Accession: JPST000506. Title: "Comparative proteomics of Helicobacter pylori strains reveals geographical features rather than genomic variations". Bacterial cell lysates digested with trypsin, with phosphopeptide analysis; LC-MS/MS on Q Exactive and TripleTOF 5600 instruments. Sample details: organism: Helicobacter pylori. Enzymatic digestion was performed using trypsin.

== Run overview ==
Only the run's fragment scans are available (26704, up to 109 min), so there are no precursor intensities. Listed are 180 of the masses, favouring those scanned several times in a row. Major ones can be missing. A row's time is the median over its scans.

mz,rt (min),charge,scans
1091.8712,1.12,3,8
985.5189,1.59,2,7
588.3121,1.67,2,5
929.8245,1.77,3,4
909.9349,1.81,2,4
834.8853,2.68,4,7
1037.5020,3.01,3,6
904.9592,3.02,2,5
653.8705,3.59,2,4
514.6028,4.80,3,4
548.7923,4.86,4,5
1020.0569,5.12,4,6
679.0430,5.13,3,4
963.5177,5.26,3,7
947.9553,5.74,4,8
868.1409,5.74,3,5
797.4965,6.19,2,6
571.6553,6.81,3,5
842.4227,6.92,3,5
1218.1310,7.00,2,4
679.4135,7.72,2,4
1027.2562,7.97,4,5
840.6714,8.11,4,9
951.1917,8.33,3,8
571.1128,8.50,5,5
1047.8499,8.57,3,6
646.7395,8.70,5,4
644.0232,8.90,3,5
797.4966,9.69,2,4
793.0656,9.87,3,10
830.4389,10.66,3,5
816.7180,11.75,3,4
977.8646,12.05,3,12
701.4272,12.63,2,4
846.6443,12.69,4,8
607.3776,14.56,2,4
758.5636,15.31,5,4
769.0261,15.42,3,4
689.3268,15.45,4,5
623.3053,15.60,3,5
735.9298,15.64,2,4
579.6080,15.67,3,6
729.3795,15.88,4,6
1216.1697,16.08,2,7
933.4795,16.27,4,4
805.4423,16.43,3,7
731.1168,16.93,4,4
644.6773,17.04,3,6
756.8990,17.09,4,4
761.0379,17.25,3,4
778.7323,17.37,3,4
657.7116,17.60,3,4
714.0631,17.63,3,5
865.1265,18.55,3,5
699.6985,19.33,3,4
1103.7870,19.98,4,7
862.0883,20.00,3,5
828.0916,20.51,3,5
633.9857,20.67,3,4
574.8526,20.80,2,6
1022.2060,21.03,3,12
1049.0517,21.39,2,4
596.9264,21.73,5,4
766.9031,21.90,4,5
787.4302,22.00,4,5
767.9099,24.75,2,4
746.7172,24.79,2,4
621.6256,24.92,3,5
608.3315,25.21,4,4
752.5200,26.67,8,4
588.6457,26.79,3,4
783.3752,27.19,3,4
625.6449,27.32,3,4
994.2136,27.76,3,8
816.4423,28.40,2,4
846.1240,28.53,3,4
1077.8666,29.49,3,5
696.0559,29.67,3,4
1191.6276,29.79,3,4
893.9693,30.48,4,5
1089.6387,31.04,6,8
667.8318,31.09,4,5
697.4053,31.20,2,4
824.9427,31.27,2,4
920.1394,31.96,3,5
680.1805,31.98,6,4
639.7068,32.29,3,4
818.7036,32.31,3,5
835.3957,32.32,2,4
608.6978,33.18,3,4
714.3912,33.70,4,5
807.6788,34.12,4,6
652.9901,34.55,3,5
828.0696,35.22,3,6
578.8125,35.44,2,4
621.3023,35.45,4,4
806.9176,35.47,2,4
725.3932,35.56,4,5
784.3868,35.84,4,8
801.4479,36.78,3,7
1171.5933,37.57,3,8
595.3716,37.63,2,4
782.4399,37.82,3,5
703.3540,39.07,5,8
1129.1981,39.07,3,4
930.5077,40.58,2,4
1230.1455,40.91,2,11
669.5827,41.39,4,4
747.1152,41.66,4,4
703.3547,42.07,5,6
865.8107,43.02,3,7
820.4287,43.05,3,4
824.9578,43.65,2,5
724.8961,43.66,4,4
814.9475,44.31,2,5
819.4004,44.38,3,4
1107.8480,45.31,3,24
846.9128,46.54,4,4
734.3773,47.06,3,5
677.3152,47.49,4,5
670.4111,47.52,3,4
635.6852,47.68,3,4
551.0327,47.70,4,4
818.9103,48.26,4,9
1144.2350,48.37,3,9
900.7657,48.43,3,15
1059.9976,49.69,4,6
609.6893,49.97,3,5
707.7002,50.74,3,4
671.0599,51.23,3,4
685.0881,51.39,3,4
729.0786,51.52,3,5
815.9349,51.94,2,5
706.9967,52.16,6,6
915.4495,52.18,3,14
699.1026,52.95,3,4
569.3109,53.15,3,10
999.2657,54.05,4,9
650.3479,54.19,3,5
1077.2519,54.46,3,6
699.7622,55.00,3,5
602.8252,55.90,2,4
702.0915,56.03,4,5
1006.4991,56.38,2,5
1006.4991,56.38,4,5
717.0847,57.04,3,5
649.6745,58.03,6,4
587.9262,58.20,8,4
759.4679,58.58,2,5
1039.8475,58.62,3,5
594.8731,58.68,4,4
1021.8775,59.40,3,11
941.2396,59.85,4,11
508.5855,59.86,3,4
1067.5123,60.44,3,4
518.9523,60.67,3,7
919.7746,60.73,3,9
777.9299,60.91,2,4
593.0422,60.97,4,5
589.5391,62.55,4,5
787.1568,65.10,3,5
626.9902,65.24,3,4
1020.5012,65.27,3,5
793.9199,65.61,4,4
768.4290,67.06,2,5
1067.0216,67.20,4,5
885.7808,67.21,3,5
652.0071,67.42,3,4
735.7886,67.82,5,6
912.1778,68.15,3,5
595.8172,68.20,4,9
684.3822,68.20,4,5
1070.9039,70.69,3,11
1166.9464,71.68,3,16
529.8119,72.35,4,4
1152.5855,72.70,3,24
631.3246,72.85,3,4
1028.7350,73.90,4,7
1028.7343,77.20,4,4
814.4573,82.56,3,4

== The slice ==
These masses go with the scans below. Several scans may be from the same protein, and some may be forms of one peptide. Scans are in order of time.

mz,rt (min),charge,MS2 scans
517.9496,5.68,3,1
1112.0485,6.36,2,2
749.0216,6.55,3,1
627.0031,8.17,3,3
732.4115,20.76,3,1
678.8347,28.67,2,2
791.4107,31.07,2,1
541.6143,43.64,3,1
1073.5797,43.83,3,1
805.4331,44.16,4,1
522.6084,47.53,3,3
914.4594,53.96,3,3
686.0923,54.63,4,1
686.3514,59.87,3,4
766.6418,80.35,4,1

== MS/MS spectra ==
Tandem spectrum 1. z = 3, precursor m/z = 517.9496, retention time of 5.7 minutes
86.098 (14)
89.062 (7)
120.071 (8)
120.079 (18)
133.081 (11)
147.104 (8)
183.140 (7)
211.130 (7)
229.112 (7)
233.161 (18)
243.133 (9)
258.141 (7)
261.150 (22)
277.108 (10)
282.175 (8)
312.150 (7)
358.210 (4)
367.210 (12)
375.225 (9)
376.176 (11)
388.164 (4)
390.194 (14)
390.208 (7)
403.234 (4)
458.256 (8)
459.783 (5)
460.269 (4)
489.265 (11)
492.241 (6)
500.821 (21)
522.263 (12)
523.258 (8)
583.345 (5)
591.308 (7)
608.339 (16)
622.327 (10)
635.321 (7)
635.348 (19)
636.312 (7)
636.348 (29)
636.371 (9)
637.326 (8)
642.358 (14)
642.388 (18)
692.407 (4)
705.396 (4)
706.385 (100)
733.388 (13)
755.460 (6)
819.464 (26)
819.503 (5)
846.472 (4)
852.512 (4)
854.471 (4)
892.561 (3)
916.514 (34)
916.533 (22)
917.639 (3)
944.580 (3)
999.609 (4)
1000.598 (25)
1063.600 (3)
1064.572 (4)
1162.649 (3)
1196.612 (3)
Proposed peptide: LFEVFPLALM[Oxidation]VEK
Match confidence: 99%
Other candidates: n/a
Fragment matches:
ion	m/z
L/I immonium	86.098
F immonium	120.079
a2	233.161
y2-H2O	258.141
b2	261.150
y3-NH3	358.210
y3	375.225
b3	390.208
y4-CH4SO	458.256
b4	489.265
y4	522.263
FEVF internal	523.258
a5	608.339
y5	635.348
b5	636.348
y11-H2O++	637.326
y6-CH4SO	642.388
a6	705.396
y6	706.385
b6	733.388
y7-CH4SO	755.460
y7	819.464
b7	846.472
y8-CH4SO	852.512
y8	916.514
y9	1063.600
y10	1162.649

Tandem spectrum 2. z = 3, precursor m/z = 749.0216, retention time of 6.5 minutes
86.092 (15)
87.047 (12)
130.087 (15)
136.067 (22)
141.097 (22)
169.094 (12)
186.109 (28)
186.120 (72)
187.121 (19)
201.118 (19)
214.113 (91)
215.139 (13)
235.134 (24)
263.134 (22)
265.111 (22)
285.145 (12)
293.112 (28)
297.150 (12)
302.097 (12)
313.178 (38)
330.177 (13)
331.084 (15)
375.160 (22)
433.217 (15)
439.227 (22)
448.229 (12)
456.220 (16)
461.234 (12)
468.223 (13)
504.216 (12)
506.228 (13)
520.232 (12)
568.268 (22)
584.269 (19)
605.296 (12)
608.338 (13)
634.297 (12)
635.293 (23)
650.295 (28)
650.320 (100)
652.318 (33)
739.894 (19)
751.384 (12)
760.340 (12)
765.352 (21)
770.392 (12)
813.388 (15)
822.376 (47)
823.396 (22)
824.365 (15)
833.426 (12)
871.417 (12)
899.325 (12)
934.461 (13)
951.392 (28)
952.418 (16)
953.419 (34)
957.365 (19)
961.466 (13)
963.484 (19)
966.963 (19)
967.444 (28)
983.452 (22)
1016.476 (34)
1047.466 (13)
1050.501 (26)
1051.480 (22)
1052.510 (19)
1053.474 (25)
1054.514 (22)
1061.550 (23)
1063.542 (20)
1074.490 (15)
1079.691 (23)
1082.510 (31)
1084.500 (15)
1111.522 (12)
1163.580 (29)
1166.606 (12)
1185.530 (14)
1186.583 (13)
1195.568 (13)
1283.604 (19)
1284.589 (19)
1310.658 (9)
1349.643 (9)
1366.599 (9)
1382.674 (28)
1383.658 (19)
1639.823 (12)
Proposed peptide: NVVYEIENVLVEGDPNYEK plus a sodium ion in place of a proton (+21.982 Da), site not determined
Match confidence: 90%
Other candidates: n/a
Fragment matches:
ion	m/z
y1-NH3	130.087
a2	186.120
a2 13C	187.121
b2	214.113
EGD internal	302.097
b3	313.178
y3	439.227
PNYE internal	504.216
b5	605.296
y5	650.320
y6	765.352
y7	822.376
y8	951.392
y16++	966.963
b8	983.452
y17++	1016.476
y9	1050.501
a9	1054.514
b9	1082.510
y10	1163.580
b10	1195.568

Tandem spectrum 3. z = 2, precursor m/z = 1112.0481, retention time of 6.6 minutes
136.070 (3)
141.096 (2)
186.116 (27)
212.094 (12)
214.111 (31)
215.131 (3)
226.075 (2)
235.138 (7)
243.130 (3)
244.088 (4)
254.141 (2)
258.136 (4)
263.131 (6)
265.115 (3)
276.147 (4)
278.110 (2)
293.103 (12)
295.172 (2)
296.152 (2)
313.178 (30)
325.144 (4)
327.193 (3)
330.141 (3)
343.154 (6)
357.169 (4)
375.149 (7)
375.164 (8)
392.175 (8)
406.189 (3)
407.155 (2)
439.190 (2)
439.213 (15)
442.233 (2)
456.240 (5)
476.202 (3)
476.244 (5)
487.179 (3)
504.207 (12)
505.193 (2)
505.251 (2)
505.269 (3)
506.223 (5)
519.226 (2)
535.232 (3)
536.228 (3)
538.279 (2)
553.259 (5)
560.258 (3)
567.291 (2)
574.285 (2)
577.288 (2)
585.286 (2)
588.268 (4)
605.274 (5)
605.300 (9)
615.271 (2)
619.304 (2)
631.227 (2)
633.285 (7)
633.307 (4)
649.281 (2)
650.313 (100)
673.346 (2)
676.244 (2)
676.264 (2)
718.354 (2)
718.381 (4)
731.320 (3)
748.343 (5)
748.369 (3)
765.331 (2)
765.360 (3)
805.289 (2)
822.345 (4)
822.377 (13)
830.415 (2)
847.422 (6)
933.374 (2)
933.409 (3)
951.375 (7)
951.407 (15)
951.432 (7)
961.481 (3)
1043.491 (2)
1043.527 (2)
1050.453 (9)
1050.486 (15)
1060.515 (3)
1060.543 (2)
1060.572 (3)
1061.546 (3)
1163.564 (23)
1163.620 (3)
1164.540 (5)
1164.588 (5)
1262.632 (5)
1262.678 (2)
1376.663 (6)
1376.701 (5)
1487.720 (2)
Relative to scan 2, the neutral mass is about 21.96 Da lighter. Recurring here: scan 2's b2, b3, b5, y5, y7, y8, y9 and y10. Moved by the same mass: scan 2's b8 to 961.481, b9 to 1060.543.
Proposed peptide: NVVYEIENVLVEGDPNYEK
Match confidence: 99%
Other candidates: n/a
Fragment matches:
ion	m/z
b2	214.111
EI internal	243.130
EN internal	244.088
y2-H2O	258.136
y2	276.147
NY internal	278.110
b3-H2O	295.172
b3-NH3	296.152
b3	313.178
PNY internal	375.164
NYE internal	407.155
y3	439.213
IENV internal	456.240
b4	476.244
PNYE internal	504.207
VYEI internal	505.269
y4-H2O	535.232
y4-NH3	536.228
y4	553.259
b5-NH3	588.268
b5	605.300
y5-NH3	633.285
y5	650.313
b6	718.381
y6-NH3	748.343
y6	765.331
y7	822.377
b7-NH3	830.415
b7	847.422
y8-H2O	933.409
y8	951.407
b8	961.481
b9-NH3	1043.491
y9	1050.486
b9	1060.543
y10	1163.564
y11	1262.632
y12	1376.663
y13-H2O	1487.720

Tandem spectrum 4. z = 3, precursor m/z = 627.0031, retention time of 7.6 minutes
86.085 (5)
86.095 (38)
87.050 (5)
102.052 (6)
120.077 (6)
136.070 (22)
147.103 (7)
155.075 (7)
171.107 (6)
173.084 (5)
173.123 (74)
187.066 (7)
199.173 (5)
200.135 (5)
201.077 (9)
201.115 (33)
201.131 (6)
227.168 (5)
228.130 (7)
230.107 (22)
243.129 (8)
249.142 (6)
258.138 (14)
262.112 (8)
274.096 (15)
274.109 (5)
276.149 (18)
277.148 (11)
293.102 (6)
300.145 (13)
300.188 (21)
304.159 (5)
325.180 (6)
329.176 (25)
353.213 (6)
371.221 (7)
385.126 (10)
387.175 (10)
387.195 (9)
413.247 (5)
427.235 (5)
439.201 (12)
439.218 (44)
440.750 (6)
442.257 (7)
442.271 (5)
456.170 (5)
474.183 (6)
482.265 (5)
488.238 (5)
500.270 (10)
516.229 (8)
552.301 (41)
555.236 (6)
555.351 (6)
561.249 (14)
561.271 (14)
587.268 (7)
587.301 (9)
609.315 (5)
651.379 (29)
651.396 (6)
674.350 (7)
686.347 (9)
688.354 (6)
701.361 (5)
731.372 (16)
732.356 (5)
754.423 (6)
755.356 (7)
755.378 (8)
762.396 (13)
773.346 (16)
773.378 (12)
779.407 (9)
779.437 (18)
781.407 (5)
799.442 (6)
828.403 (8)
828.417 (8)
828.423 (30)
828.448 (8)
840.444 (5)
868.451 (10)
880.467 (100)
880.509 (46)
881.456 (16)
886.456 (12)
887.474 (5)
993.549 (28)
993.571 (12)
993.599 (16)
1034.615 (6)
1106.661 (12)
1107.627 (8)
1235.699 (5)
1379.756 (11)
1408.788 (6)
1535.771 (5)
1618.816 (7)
Proposed peptide: SIVAESGELITQVLYEK
Match confidence: 99%
Other candidates: n/a
Fragment matches:
ion	m/z
L/I immonium	86.095
a2	173.123
b2	201.131
y2-H2O	258.138
ESG internal	274.109
y2	276.149
b3	300.188
b4-H2O	353.213
b4	371.221
VAES internal	387.195
IVAE internal	413.247
y3	439.218
y7++	440.750
ITQV internal	442.271
b5-H2O	482.265
b5	500.270
y4	552.301
b6	587.301
y5	651.379
b8-H2O	755.356
y6-NH3	762.396
b8	773.378
y6	779.437
y14-H2O++	781.407
b9-H2O	868.451
y7	880.467
y7 13C	881.456
b9	886.456
y16-H2O++	887.474
y8	993.571
y9	1106.661
y10	1235.699
y12	1379.756

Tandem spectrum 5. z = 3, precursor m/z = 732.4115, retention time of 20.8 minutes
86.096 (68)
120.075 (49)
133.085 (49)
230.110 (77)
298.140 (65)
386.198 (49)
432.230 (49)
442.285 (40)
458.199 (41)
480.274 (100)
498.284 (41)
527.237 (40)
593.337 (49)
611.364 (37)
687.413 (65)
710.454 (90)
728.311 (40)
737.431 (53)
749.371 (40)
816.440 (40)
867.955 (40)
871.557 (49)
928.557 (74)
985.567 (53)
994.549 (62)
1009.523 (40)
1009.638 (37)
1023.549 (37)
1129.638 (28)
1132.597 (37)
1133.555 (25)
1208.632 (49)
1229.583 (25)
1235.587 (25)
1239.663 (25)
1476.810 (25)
Proposed peptide: VPTISVIIGEGGSGGALAIAVADK
Match confidence: 90%
Other candidates: n/a
Fragment matches:
ion	m/z
L/I immonium	86.096
y4	432.230
b5-H2O	480.274
b5	498.284
y7	687.413
b7	710.454
y9	871.557
y10	928.557
y11	985.567
b10	1009.638
y13	1129.638

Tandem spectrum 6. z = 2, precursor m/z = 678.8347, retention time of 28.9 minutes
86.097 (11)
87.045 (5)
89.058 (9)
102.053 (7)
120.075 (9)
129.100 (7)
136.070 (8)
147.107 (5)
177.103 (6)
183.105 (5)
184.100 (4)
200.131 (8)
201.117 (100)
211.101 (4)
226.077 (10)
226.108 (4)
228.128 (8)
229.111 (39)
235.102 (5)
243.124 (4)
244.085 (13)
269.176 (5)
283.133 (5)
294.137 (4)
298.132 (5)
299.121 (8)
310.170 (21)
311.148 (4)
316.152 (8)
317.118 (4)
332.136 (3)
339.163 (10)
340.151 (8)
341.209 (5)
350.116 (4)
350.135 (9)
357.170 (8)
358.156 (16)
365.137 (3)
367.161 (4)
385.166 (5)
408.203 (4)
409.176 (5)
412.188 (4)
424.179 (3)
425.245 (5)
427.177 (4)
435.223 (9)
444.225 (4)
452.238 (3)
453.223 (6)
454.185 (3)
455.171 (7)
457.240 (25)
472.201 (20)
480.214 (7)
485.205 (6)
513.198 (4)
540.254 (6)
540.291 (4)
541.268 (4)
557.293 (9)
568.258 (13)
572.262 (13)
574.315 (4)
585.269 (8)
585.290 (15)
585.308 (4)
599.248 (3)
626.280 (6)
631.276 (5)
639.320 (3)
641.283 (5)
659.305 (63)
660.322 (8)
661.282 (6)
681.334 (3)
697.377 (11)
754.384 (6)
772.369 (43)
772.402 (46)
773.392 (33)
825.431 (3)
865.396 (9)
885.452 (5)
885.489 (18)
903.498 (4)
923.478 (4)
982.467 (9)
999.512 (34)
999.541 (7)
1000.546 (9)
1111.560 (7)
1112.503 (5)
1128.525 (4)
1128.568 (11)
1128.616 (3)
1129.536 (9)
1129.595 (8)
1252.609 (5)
Proposed peptide: DLENIISDFYK
Match confidence: 99%
Other candidates: n/a
Fragment matches:
ion	m/z
L/I immonium	86.097
E immonium	102.053
y1-H2O	129.100
y1	147.107
a2	201.117
b2-H2O	211.101
b2	229.111
y2	310.170
ISD internal	316.152
LEN-H2O internal	339.163
b3-H2O	340.151
SDF internal	350.135
LEN internal	357.170
b3	358.156
b4-H2O	454.185
b4-NH3	455.171
y3	457.240
b4	472.201
SDFY internal	513.198
a5	557.293
b5-NH3	568.258
y4	572.262
b5	585.290
y5-H2O	641.283
y5	659.305
b6-NH3	681.334
y6-H2O	754.384
y6	772.402
y7	885.489
y8-NH3	982.467
y8	999.512
y9-NH3	1111.560
y9	1128.568

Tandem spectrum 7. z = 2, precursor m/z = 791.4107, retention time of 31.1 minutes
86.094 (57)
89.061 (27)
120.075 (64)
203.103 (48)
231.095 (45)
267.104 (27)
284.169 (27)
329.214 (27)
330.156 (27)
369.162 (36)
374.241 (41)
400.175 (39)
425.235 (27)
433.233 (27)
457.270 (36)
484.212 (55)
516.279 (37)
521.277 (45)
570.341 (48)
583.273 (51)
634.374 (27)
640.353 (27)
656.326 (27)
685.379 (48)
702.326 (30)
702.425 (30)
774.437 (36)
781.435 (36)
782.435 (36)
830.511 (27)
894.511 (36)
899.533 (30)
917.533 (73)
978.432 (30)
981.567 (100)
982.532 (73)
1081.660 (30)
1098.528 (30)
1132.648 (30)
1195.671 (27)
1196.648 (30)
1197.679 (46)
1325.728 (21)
Proposed peptide: GVTEDVSLFIM[Oxidation]NLK
Match confidence: 99%
Other candidates: n/a
Fragment matches:
ion	m/z
L/I immonium	86.094
b4-H2O	369.162
y3	374.241
b5-H2O	484.212
y4	521.277
b6-H2O	583.273
y5	634.374
y6	781.435
prec-H2O++	782.435
y7-CH4SO	830.511
y7	894.511
y8	981.567
y10	1195.671

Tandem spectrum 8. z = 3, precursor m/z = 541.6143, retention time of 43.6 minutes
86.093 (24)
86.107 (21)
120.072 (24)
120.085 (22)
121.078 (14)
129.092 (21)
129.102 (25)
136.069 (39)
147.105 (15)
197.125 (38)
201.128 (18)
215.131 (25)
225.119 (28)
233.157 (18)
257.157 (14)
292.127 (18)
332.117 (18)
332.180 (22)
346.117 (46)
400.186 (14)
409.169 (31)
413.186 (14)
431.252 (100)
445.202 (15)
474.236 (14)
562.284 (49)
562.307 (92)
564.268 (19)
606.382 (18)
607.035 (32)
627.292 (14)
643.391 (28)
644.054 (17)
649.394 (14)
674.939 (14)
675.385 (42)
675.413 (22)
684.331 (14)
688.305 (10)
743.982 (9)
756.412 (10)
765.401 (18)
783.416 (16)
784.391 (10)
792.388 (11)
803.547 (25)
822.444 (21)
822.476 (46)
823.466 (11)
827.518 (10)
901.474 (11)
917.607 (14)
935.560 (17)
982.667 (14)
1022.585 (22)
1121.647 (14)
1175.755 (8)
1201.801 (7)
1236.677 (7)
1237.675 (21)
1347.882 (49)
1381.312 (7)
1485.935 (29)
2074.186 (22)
Proposed peptide: GVTEDVSLFIM[Carbamidomethyl]NLK
Match confidence: 35%
Other candidates: GVTEDVSLFIMNLK[Carbamidomethyl], 25%; none of these, 40%
Same sequence; the site is what is uncertain.
Fragment matches under the best match:
ion	m/z
a2	129.102
y4	562.307
y5	675.385
b7	688.305
y13++	783.416
y6	822.444
y7	935.560
y8	1022.585
y9	1121.647
y10	1236.677

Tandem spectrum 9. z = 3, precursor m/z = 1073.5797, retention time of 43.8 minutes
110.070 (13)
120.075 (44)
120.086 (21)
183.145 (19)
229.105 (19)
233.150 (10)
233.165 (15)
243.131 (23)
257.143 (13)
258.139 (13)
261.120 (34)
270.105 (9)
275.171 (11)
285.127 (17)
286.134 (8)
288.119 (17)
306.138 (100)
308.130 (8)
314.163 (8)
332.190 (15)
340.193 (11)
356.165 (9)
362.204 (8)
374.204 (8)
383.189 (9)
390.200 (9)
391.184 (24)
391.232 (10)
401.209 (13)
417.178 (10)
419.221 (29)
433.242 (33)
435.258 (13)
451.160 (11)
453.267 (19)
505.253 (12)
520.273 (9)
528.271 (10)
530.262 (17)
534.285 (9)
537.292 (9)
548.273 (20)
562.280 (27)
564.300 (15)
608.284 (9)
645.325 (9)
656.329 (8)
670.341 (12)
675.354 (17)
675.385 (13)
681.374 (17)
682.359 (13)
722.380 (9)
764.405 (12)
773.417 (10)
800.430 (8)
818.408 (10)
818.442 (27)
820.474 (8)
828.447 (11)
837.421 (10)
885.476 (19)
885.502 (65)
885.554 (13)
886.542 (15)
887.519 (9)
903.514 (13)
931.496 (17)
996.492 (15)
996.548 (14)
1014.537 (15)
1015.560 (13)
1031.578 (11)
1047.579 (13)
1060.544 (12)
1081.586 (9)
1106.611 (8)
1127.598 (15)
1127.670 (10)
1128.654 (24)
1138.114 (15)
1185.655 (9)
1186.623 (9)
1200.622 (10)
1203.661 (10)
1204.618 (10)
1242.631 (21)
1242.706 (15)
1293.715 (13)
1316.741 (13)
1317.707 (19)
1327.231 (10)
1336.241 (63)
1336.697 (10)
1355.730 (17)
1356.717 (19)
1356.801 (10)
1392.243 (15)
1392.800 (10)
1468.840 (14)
Proposed peptide: SAFLEPISVHFHIGSQLLDLEPIIEASQK
Match confidence: 99%
Other candidates: n/a
Fragment matches:
ion	m/z
H immonium	110.070
y2-NH3	258.139
EAS-H2O internal	270.105
y2	275.171
EAS internal	288.119
b3	306.138
AFL internal	332.190
y3	362.204
FLE internal	390.200
a4	391.232
b4-H2O	401.209
b4	419.221
y4	433.242
LEPI internal	453.267
a5	520.273
b5-H2O	530.262
b5	548.273
y5	562.280
y10++	564.300
b6	645.325
y6	675.354
PISVHF internal	681.374
y8	885.502
y9-H2O	996.548
y9	1014.537
y19-H2O++	1060.544
b10	1081.586
y10	1127.598
y20++	1138.114
y11	1242.631
y24-H2O++	1327.231
y24++	1336.241
y12	1355.730
y12 13C	1356.717
y25-NH3++	1392.243
y13	1468.840

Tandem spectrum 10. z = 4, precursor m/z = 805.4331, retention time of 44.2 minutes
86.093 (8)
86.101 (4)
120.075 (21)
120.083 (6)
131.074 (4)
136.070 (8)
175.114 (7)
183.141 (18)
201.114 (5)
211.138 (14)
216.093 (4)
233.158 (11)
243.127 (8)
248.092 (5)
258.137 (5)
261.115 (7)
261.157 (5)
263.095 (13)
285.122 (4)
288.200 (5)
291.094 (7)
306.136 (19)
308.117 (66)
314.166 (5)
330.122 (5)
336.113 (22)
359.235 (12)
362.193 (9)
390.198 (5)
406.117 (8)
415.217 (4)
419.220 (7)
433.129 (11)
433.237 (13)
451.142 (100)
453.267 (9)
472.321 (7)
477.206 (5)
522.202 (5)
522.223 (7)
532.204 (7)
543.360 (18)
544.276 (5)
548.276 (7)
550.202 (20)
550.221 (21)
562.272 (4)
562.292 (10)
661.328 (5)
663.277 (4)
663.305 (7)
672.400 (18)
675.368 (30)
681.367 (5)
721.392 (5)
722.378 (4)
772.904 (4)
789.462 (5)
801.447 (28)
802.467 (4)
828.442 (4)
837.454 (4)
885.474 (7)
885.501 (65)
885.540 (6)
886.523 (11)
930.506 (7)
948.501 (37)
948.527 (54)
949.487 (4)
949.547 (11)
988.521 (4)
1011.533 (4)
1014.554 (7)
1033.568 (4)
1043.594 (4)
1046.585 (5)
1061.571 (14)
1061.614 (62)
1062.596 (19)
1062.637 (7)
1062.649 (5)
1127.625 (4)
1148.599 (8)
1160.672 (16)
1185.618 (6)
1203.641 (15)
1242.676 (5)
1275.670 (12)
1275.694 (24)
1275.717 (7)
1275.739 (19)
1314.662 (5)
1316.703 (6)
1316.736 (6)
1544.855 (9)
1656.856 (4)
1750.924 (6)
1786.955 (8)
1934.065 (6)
Same neutral mass as scan 9, at another charge and at about the same time. Recurring here: that scan's b3, b4, b5, y4, y5, y6, y8 and y9.
Proposed peptide: SAFLEPISVHFHIGSQLLDLEPIIEASQK
Match confidence: 90%
Other candidates: n/a
Fragment matches:
ion	m/z
F immonium	120.083
y2-NH3	258.137
b3	306.136
y3	362.193
y4-H2O	415.217
b4	419.220
y4	433.237
y5-H2O	544.276
b5	548.276
y5	562.292
y6	675.368
y8	885.501
y9	1014.554
b19++	1046.585
y10	1127.625
y11	1242.676
b16	1750.924

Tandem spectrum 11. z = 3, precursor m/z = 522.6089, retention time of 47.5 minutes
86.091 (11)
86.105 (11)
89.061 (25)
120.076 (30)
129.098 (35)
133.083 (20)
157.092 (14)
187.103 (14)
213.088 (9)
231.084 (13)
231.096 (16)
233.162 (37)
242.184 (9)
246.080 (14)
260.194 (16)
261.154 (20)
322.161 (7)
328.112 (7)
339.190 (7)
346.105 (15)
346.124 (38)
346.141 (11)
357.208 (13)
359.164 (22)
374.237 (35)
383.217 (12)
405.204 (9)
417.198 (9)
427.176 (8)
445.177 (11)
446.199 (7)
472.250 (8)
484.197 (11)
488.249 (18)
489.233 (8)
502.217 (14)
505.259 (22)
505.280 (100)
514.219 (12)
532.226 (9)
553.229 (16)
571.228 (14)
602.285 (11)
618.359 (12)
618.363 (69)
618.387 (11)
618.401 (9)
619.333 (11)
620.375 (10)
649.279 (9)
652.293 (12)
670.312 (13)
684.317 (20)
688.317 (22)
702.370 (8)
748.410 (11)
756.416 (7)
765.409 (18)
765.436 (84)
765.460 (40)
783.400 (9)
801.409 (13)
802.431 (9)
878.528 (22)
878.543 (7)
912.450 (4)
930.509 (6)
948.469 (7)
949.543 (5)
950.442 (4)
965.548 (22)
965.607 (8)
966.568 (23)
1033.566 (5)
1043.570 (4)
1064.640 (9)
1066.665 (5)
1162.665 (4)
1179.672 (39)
Against scan 7, the neutral mass is about 16.00 Da lighter. Shared peaks include that scan's y3. Moved by the same mass: scan 7's y4 to 505.280, y5 to 618.363, y6 to 765.436, y7 to 878.528, y8 to 965.548.
Proposed peptide: GVTEDVSLFIMNLK
Match confidence: 99%
Other candidates: n/a
Fragment matches:
ion	m/z
a2	129.098
b2	157.092
TE-H2O internal	213.088
TE internal	231.096
y2-H2O	242.184
y2	260.194
TED-H2O internal	328.112
TED internal	346.124
y3-NH3	357.208
y3	374.237
y6++	383.217
b5-H2O	484.197
y4-NH3	488.249
b5	502.217
y4	505.280
y5	618.363
b7-H2O	670.312
b7	688.317
y6-NH3	748.410
y6	765.436
b8-H2O	783.400
b8	801.409
y7	878.528
b9	948.469
y8	965.548
b10-H2O	1043.570
y9	1064.640
y10	1179.672

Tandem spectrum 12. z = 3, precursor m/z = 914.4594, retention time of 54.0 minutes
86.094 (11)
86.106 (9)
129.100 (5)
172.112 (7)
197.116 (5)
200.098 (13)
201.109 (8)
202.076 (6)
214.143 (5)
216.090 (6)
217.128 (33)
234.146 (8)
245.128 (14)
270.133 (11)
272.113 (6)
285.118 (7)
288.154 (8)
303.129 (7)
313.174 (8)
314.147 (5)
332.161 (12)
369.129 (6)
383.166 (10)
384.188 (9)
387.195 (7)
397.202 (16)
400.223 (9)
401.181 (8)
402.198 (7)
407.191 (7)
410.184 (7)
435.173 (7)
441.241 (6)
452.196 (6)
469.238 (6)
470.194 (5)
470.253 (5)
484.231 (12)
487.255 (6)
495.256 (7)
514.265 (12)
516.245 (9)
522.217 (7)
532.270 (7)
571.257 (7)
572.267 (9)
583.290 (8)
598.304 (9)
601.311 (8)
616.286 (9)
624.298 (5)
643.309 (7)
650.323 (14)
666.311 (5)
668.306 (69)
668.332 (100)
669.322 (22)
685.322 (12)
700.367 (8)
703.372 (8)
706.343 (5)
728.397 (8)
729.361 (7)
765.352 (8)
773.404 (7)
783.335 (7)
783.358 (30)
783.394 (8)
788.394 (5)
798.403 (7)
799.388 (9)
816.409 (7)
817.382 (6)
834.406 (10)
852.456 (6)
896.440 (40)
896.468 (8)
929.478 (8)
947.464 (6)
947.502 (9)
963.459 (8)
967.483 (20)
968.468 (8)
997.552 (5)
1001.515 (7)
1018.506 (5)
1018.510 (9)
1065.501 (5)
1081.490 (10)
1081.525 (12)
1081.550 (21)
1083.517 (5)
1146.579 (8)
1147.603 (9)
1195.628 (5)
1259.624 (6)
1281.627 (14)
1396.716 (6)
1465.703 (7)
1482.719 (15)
Proposed peptide: MLSSLSSQIAQISNSLNALDPSSYSK
Match confidence: 99%
Other candidates: n/a
Fragment matches:
ion	m/z
L/I immonium	86.094
y1-H2O	129.100
y2	234.146
b2	245.128
SSQ-H2O internal	285.118
LSS internal	288.154
SSQ internal	303.129
b3-H2O	314.147
b3	332.161
y7-H2O++	383.166
y3	397.202
SQIA internal	400.223
b4-H2O	401.181
ISNS internal	402.198
QIAQ internal	441.241
y4	484.231
b5-H2O	514.265
PSSYS internal	522.217
b5	532.270
y5	571.257
b6-H2O	601.311
y6-H2O	650.323
y6	668.332
b7	706.343
y7-H2O	765.352
y7	783.358
y15++	798.403
b8-H2O	816.409
b8-NH3	817.382
b8	834.406
y8	896.440
b9-H2O	929.478
b9	947.502
y9	967.483
b10-NH3	1001.515
b10	1018.510
y10	1081.525
b11	1146.579
b12	1259.624
y12	1281.627
y14-NH3	1465.703
y14	1482.719

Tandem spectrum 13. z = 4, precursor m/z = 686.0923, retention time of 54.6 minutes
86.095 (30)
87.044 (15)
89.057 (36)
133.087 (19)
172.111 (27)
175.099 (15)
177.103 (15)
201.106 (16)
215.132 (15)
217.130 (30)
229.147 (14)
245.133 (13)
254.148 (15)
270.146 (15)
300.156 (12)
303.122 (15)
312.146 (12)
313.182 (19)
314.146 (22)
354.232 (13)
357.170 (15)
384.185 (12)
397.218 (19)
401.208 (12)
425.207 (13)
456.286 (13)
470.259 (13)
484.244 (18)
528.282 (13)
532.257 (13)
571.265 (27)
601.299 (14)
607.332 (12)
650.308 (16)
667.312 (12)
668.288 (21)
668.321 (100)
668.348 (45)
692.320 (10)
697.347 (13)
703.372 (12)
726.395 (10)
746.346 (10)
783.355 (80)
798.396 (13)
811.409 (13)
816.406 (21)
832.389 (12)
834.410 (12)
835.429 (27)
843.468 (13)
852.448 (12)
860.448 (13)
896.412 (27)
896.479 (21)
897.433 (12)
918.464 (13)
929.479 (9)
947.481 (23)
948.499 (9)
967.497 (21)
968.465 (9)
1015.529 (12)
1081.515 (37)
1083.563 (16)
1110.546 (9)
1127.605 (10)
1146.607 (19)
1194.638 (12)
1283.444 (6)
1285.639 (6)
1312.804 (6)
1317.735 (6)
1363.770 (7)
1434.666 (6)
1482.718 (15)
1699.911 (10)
Same neutral mass as scan 12, at another charge. Shared peaks include that scan's y4, y5, y6, y7, y9, y10, y14 and y15++.
Proposed peptide: MLSSLSSQIAQISNSLNALDPSSYSK
Match confidence: 99%
Other candidates: n/a
Fragment matches:
ion	m/z
L/I immonium	86.095
a2	217.130
b2	245.133
ALD internal	300.156
b3-H2O	314.146
y3	397.218
y4	484.244
y10-H2O++	532.257
y5	571.265
b6-H2O	601.299
y6-H2O	650.308
y6	668.321
y7	783.355
y15++	798.396
b8-H2O	816.406
b8	834.410
y8	896.412
b9-H2O	929.479
b9	947.481
b9 13C	948.499
y9	967.497
y10	1081.515
b11	1146.607
y11	1194.638
y14	1482.718

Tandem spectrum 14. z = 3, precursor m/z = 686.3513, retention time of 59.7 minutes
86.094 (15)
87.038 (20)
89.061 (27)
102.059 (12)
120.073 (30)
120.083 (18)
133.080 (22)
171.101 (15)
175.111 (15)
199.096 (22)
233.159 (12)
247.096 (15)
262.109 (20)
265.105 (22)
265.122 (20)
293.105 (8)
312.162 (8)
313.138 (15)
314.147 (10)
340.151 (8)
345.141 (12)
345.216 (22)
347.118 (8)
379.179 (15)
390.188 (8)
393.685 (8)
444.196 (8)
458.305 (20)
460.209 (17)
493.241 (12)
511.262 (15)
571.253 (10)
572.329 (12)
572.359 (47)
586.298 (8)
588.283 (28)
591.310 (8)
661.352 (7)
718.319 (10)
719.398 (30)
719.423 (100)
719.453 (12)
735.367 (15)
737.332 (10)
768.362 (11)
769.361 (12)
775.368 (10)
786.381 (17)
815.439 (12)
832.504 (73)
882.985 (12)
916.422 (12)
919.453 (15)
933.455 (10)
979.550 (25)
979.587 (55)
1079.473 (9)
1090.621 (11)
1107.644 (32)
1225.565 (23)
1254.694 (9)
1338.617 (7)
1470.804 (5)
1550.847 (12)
Proposed peptide: EYPTPTNFQFLFNLGLR
Match confidence: 99%
Other candidates: n/a
Fragment matches:
ion	m/z
L/I immonium	86.094
a1	102.059
F immonium	120.083
a2	265.122
b2	293.105
y3	345.216
y4	458.305
y5	572.359
b5	588.283
y6	719.423
y7	832.504
y15++	882.985
y8	979.587
y9-NH3	1090.621
y9	1107.644
b10	1225.565
y10	1254.694
b11	1338.617

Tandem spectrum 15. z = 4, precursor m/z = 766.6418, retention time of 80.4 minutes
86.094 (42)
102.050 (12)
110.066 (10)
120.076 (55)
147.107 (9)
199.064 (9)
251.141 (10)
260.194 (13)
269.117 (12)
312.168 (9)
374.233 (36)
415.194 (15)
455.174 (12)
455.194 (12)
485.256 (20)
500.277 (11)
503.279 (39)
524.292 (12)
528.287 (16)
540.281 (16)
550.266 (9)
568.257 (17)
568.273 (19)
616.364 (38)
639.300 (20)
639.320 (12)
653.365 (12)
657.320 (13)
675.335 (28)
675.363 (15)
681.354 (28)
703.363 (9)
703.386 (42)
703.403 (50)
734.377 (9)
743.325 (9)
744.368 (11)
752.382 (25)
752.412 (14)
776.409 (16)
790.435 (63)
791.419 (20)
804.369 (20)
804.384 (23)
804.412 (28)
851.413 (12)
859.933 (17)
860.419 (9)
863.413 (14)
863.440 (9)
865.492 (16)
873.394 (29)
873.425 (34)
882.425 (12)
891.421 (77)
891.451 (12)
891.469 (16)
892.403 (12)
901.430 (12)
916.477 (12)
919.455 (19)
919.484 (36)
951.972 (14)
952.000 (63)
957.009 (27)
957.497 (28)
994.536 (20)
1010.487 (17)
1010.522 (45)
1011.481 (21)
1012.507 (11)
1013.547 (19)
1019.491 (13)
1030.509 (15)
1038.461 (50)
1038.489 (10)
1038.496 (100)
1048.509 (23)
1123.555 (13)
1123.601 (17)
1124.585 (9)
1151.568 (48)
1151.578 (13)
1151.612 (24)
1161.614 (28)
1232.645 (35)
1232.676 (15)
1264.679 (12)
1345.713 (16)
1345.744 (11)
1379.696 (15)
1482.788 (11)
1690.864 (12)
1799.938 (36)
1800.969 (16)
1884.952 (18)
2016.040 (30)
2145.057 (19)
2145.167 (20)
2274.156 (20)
Proposed peptide: ERELFESFLLDTTHLALEESSLENLK
Match confidence: 99%
Other candidates: n/a
Fragment matches:
ion	m/z
L/I immonium	86.094
y2	260.194
b2-NH3	269.117
y3	374.233
b3	415.194
DTTH internal	455.194
y4-H2O	485.256
y4	503.279
b4	528.287
y5	616.364
b5-H2O	657.320
b5	675.335
b11-H2O++	681.354
y6	703.403
y25++++	734.377
a6	776.409
y7	790.435
b13++	791.419
b6	804.384
b14-NH3++	851.413
b14++	859.933
a7	863.440
b7-H2O	873.425
b7	891.421
y16-H2O++	891.451
y8-H2O	901.430
b15++	916.477
y8	919.484
b16++	951.972
y17++	957.009
y17++ 13C	957.497
a8	1010.487
a8 13C	1011.481
y18++	1013.547
y9-H2O	1030.509
b8	1038.489
y9	1048.509
b9	1151.578
y10	1161.614
y11	1232.645
b10	1264.679
y12	1345.713
b11	1379.696
y13	1482.788
y16	1799.938
y16 13C	1800.969
b16-H2O	1884.952
b17	2016.040
b18	2145.057
b19	2274.156

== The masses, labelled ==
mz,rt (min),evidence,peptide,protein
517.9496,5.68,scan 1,LFEVFPLALM[Oxidation]VEK,fbp
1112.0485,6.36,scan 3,NVVYEIENVLVEGDPNYEK,rpoA
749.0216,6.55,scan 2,NVVYEIENVLVEGDPNYEK + a sodium ion in place of a proton (+21.982 Da) (site open),rpoA
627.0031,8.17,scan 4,SIVAESGELITQVLYEK,lysA
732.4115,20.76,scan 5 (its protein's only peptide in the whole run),VPTISVIIGEGGSGGALAIAVADK,accA (rests on one peptide)
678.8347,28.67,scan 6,DLENIISDFYK,uppS
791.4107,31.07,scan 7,GVTEDVSLFIM[Oxidation]NLK,rpoA
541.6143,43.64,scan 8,GVTEDVSLFIM[Carbamidomethyl]NLK (only a guess),"rpoA, if the peptide is right"
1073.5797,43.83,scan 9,SAFLEPISVHFHIGSQLLDLEPIIEASQK,a variant or close relative of lysA
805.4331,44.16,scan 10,SAFLEPISVHFHIGSQLLDLEPIIEASQK,a variant or close relative of lysA
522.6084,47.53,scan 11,GVTEDVSLFIMNLK,rpoA
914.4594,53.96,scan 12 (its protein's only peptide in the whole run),MLSSLSSQIAQISNSLNALDPSSYSK,a variant or close relative of hopJ (rests on one peptide)
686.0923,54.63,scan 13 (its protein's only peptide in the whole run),MLSSLSSQIAQISNSLNALDPSSYSK,a variant or close relative of hopJ (rests on one peptide)
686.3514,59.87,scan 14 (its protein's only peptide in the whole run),EYPTPTNFQFLFNLGLR,Outer membrane protein (A0A496JF80) (rests on one peptide)
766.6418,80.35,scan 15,ERELFESFLLDTTHLALEESSLENLK,prmA

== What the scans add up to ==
- Scans 2, 3, 7 and 11: 2 peptides of DNA-directed RNA polymerase subunit alpha (rpoA, Q9ZJT5). These scans cover residues 73-86 and 185-203 of its 344 residues. Scan 8 may belong here too.
- Scans 4, 9 and 10: 2 peptides of Diaminopimelate decarboxylase (lysA, B4XMC6) or of its close relatives.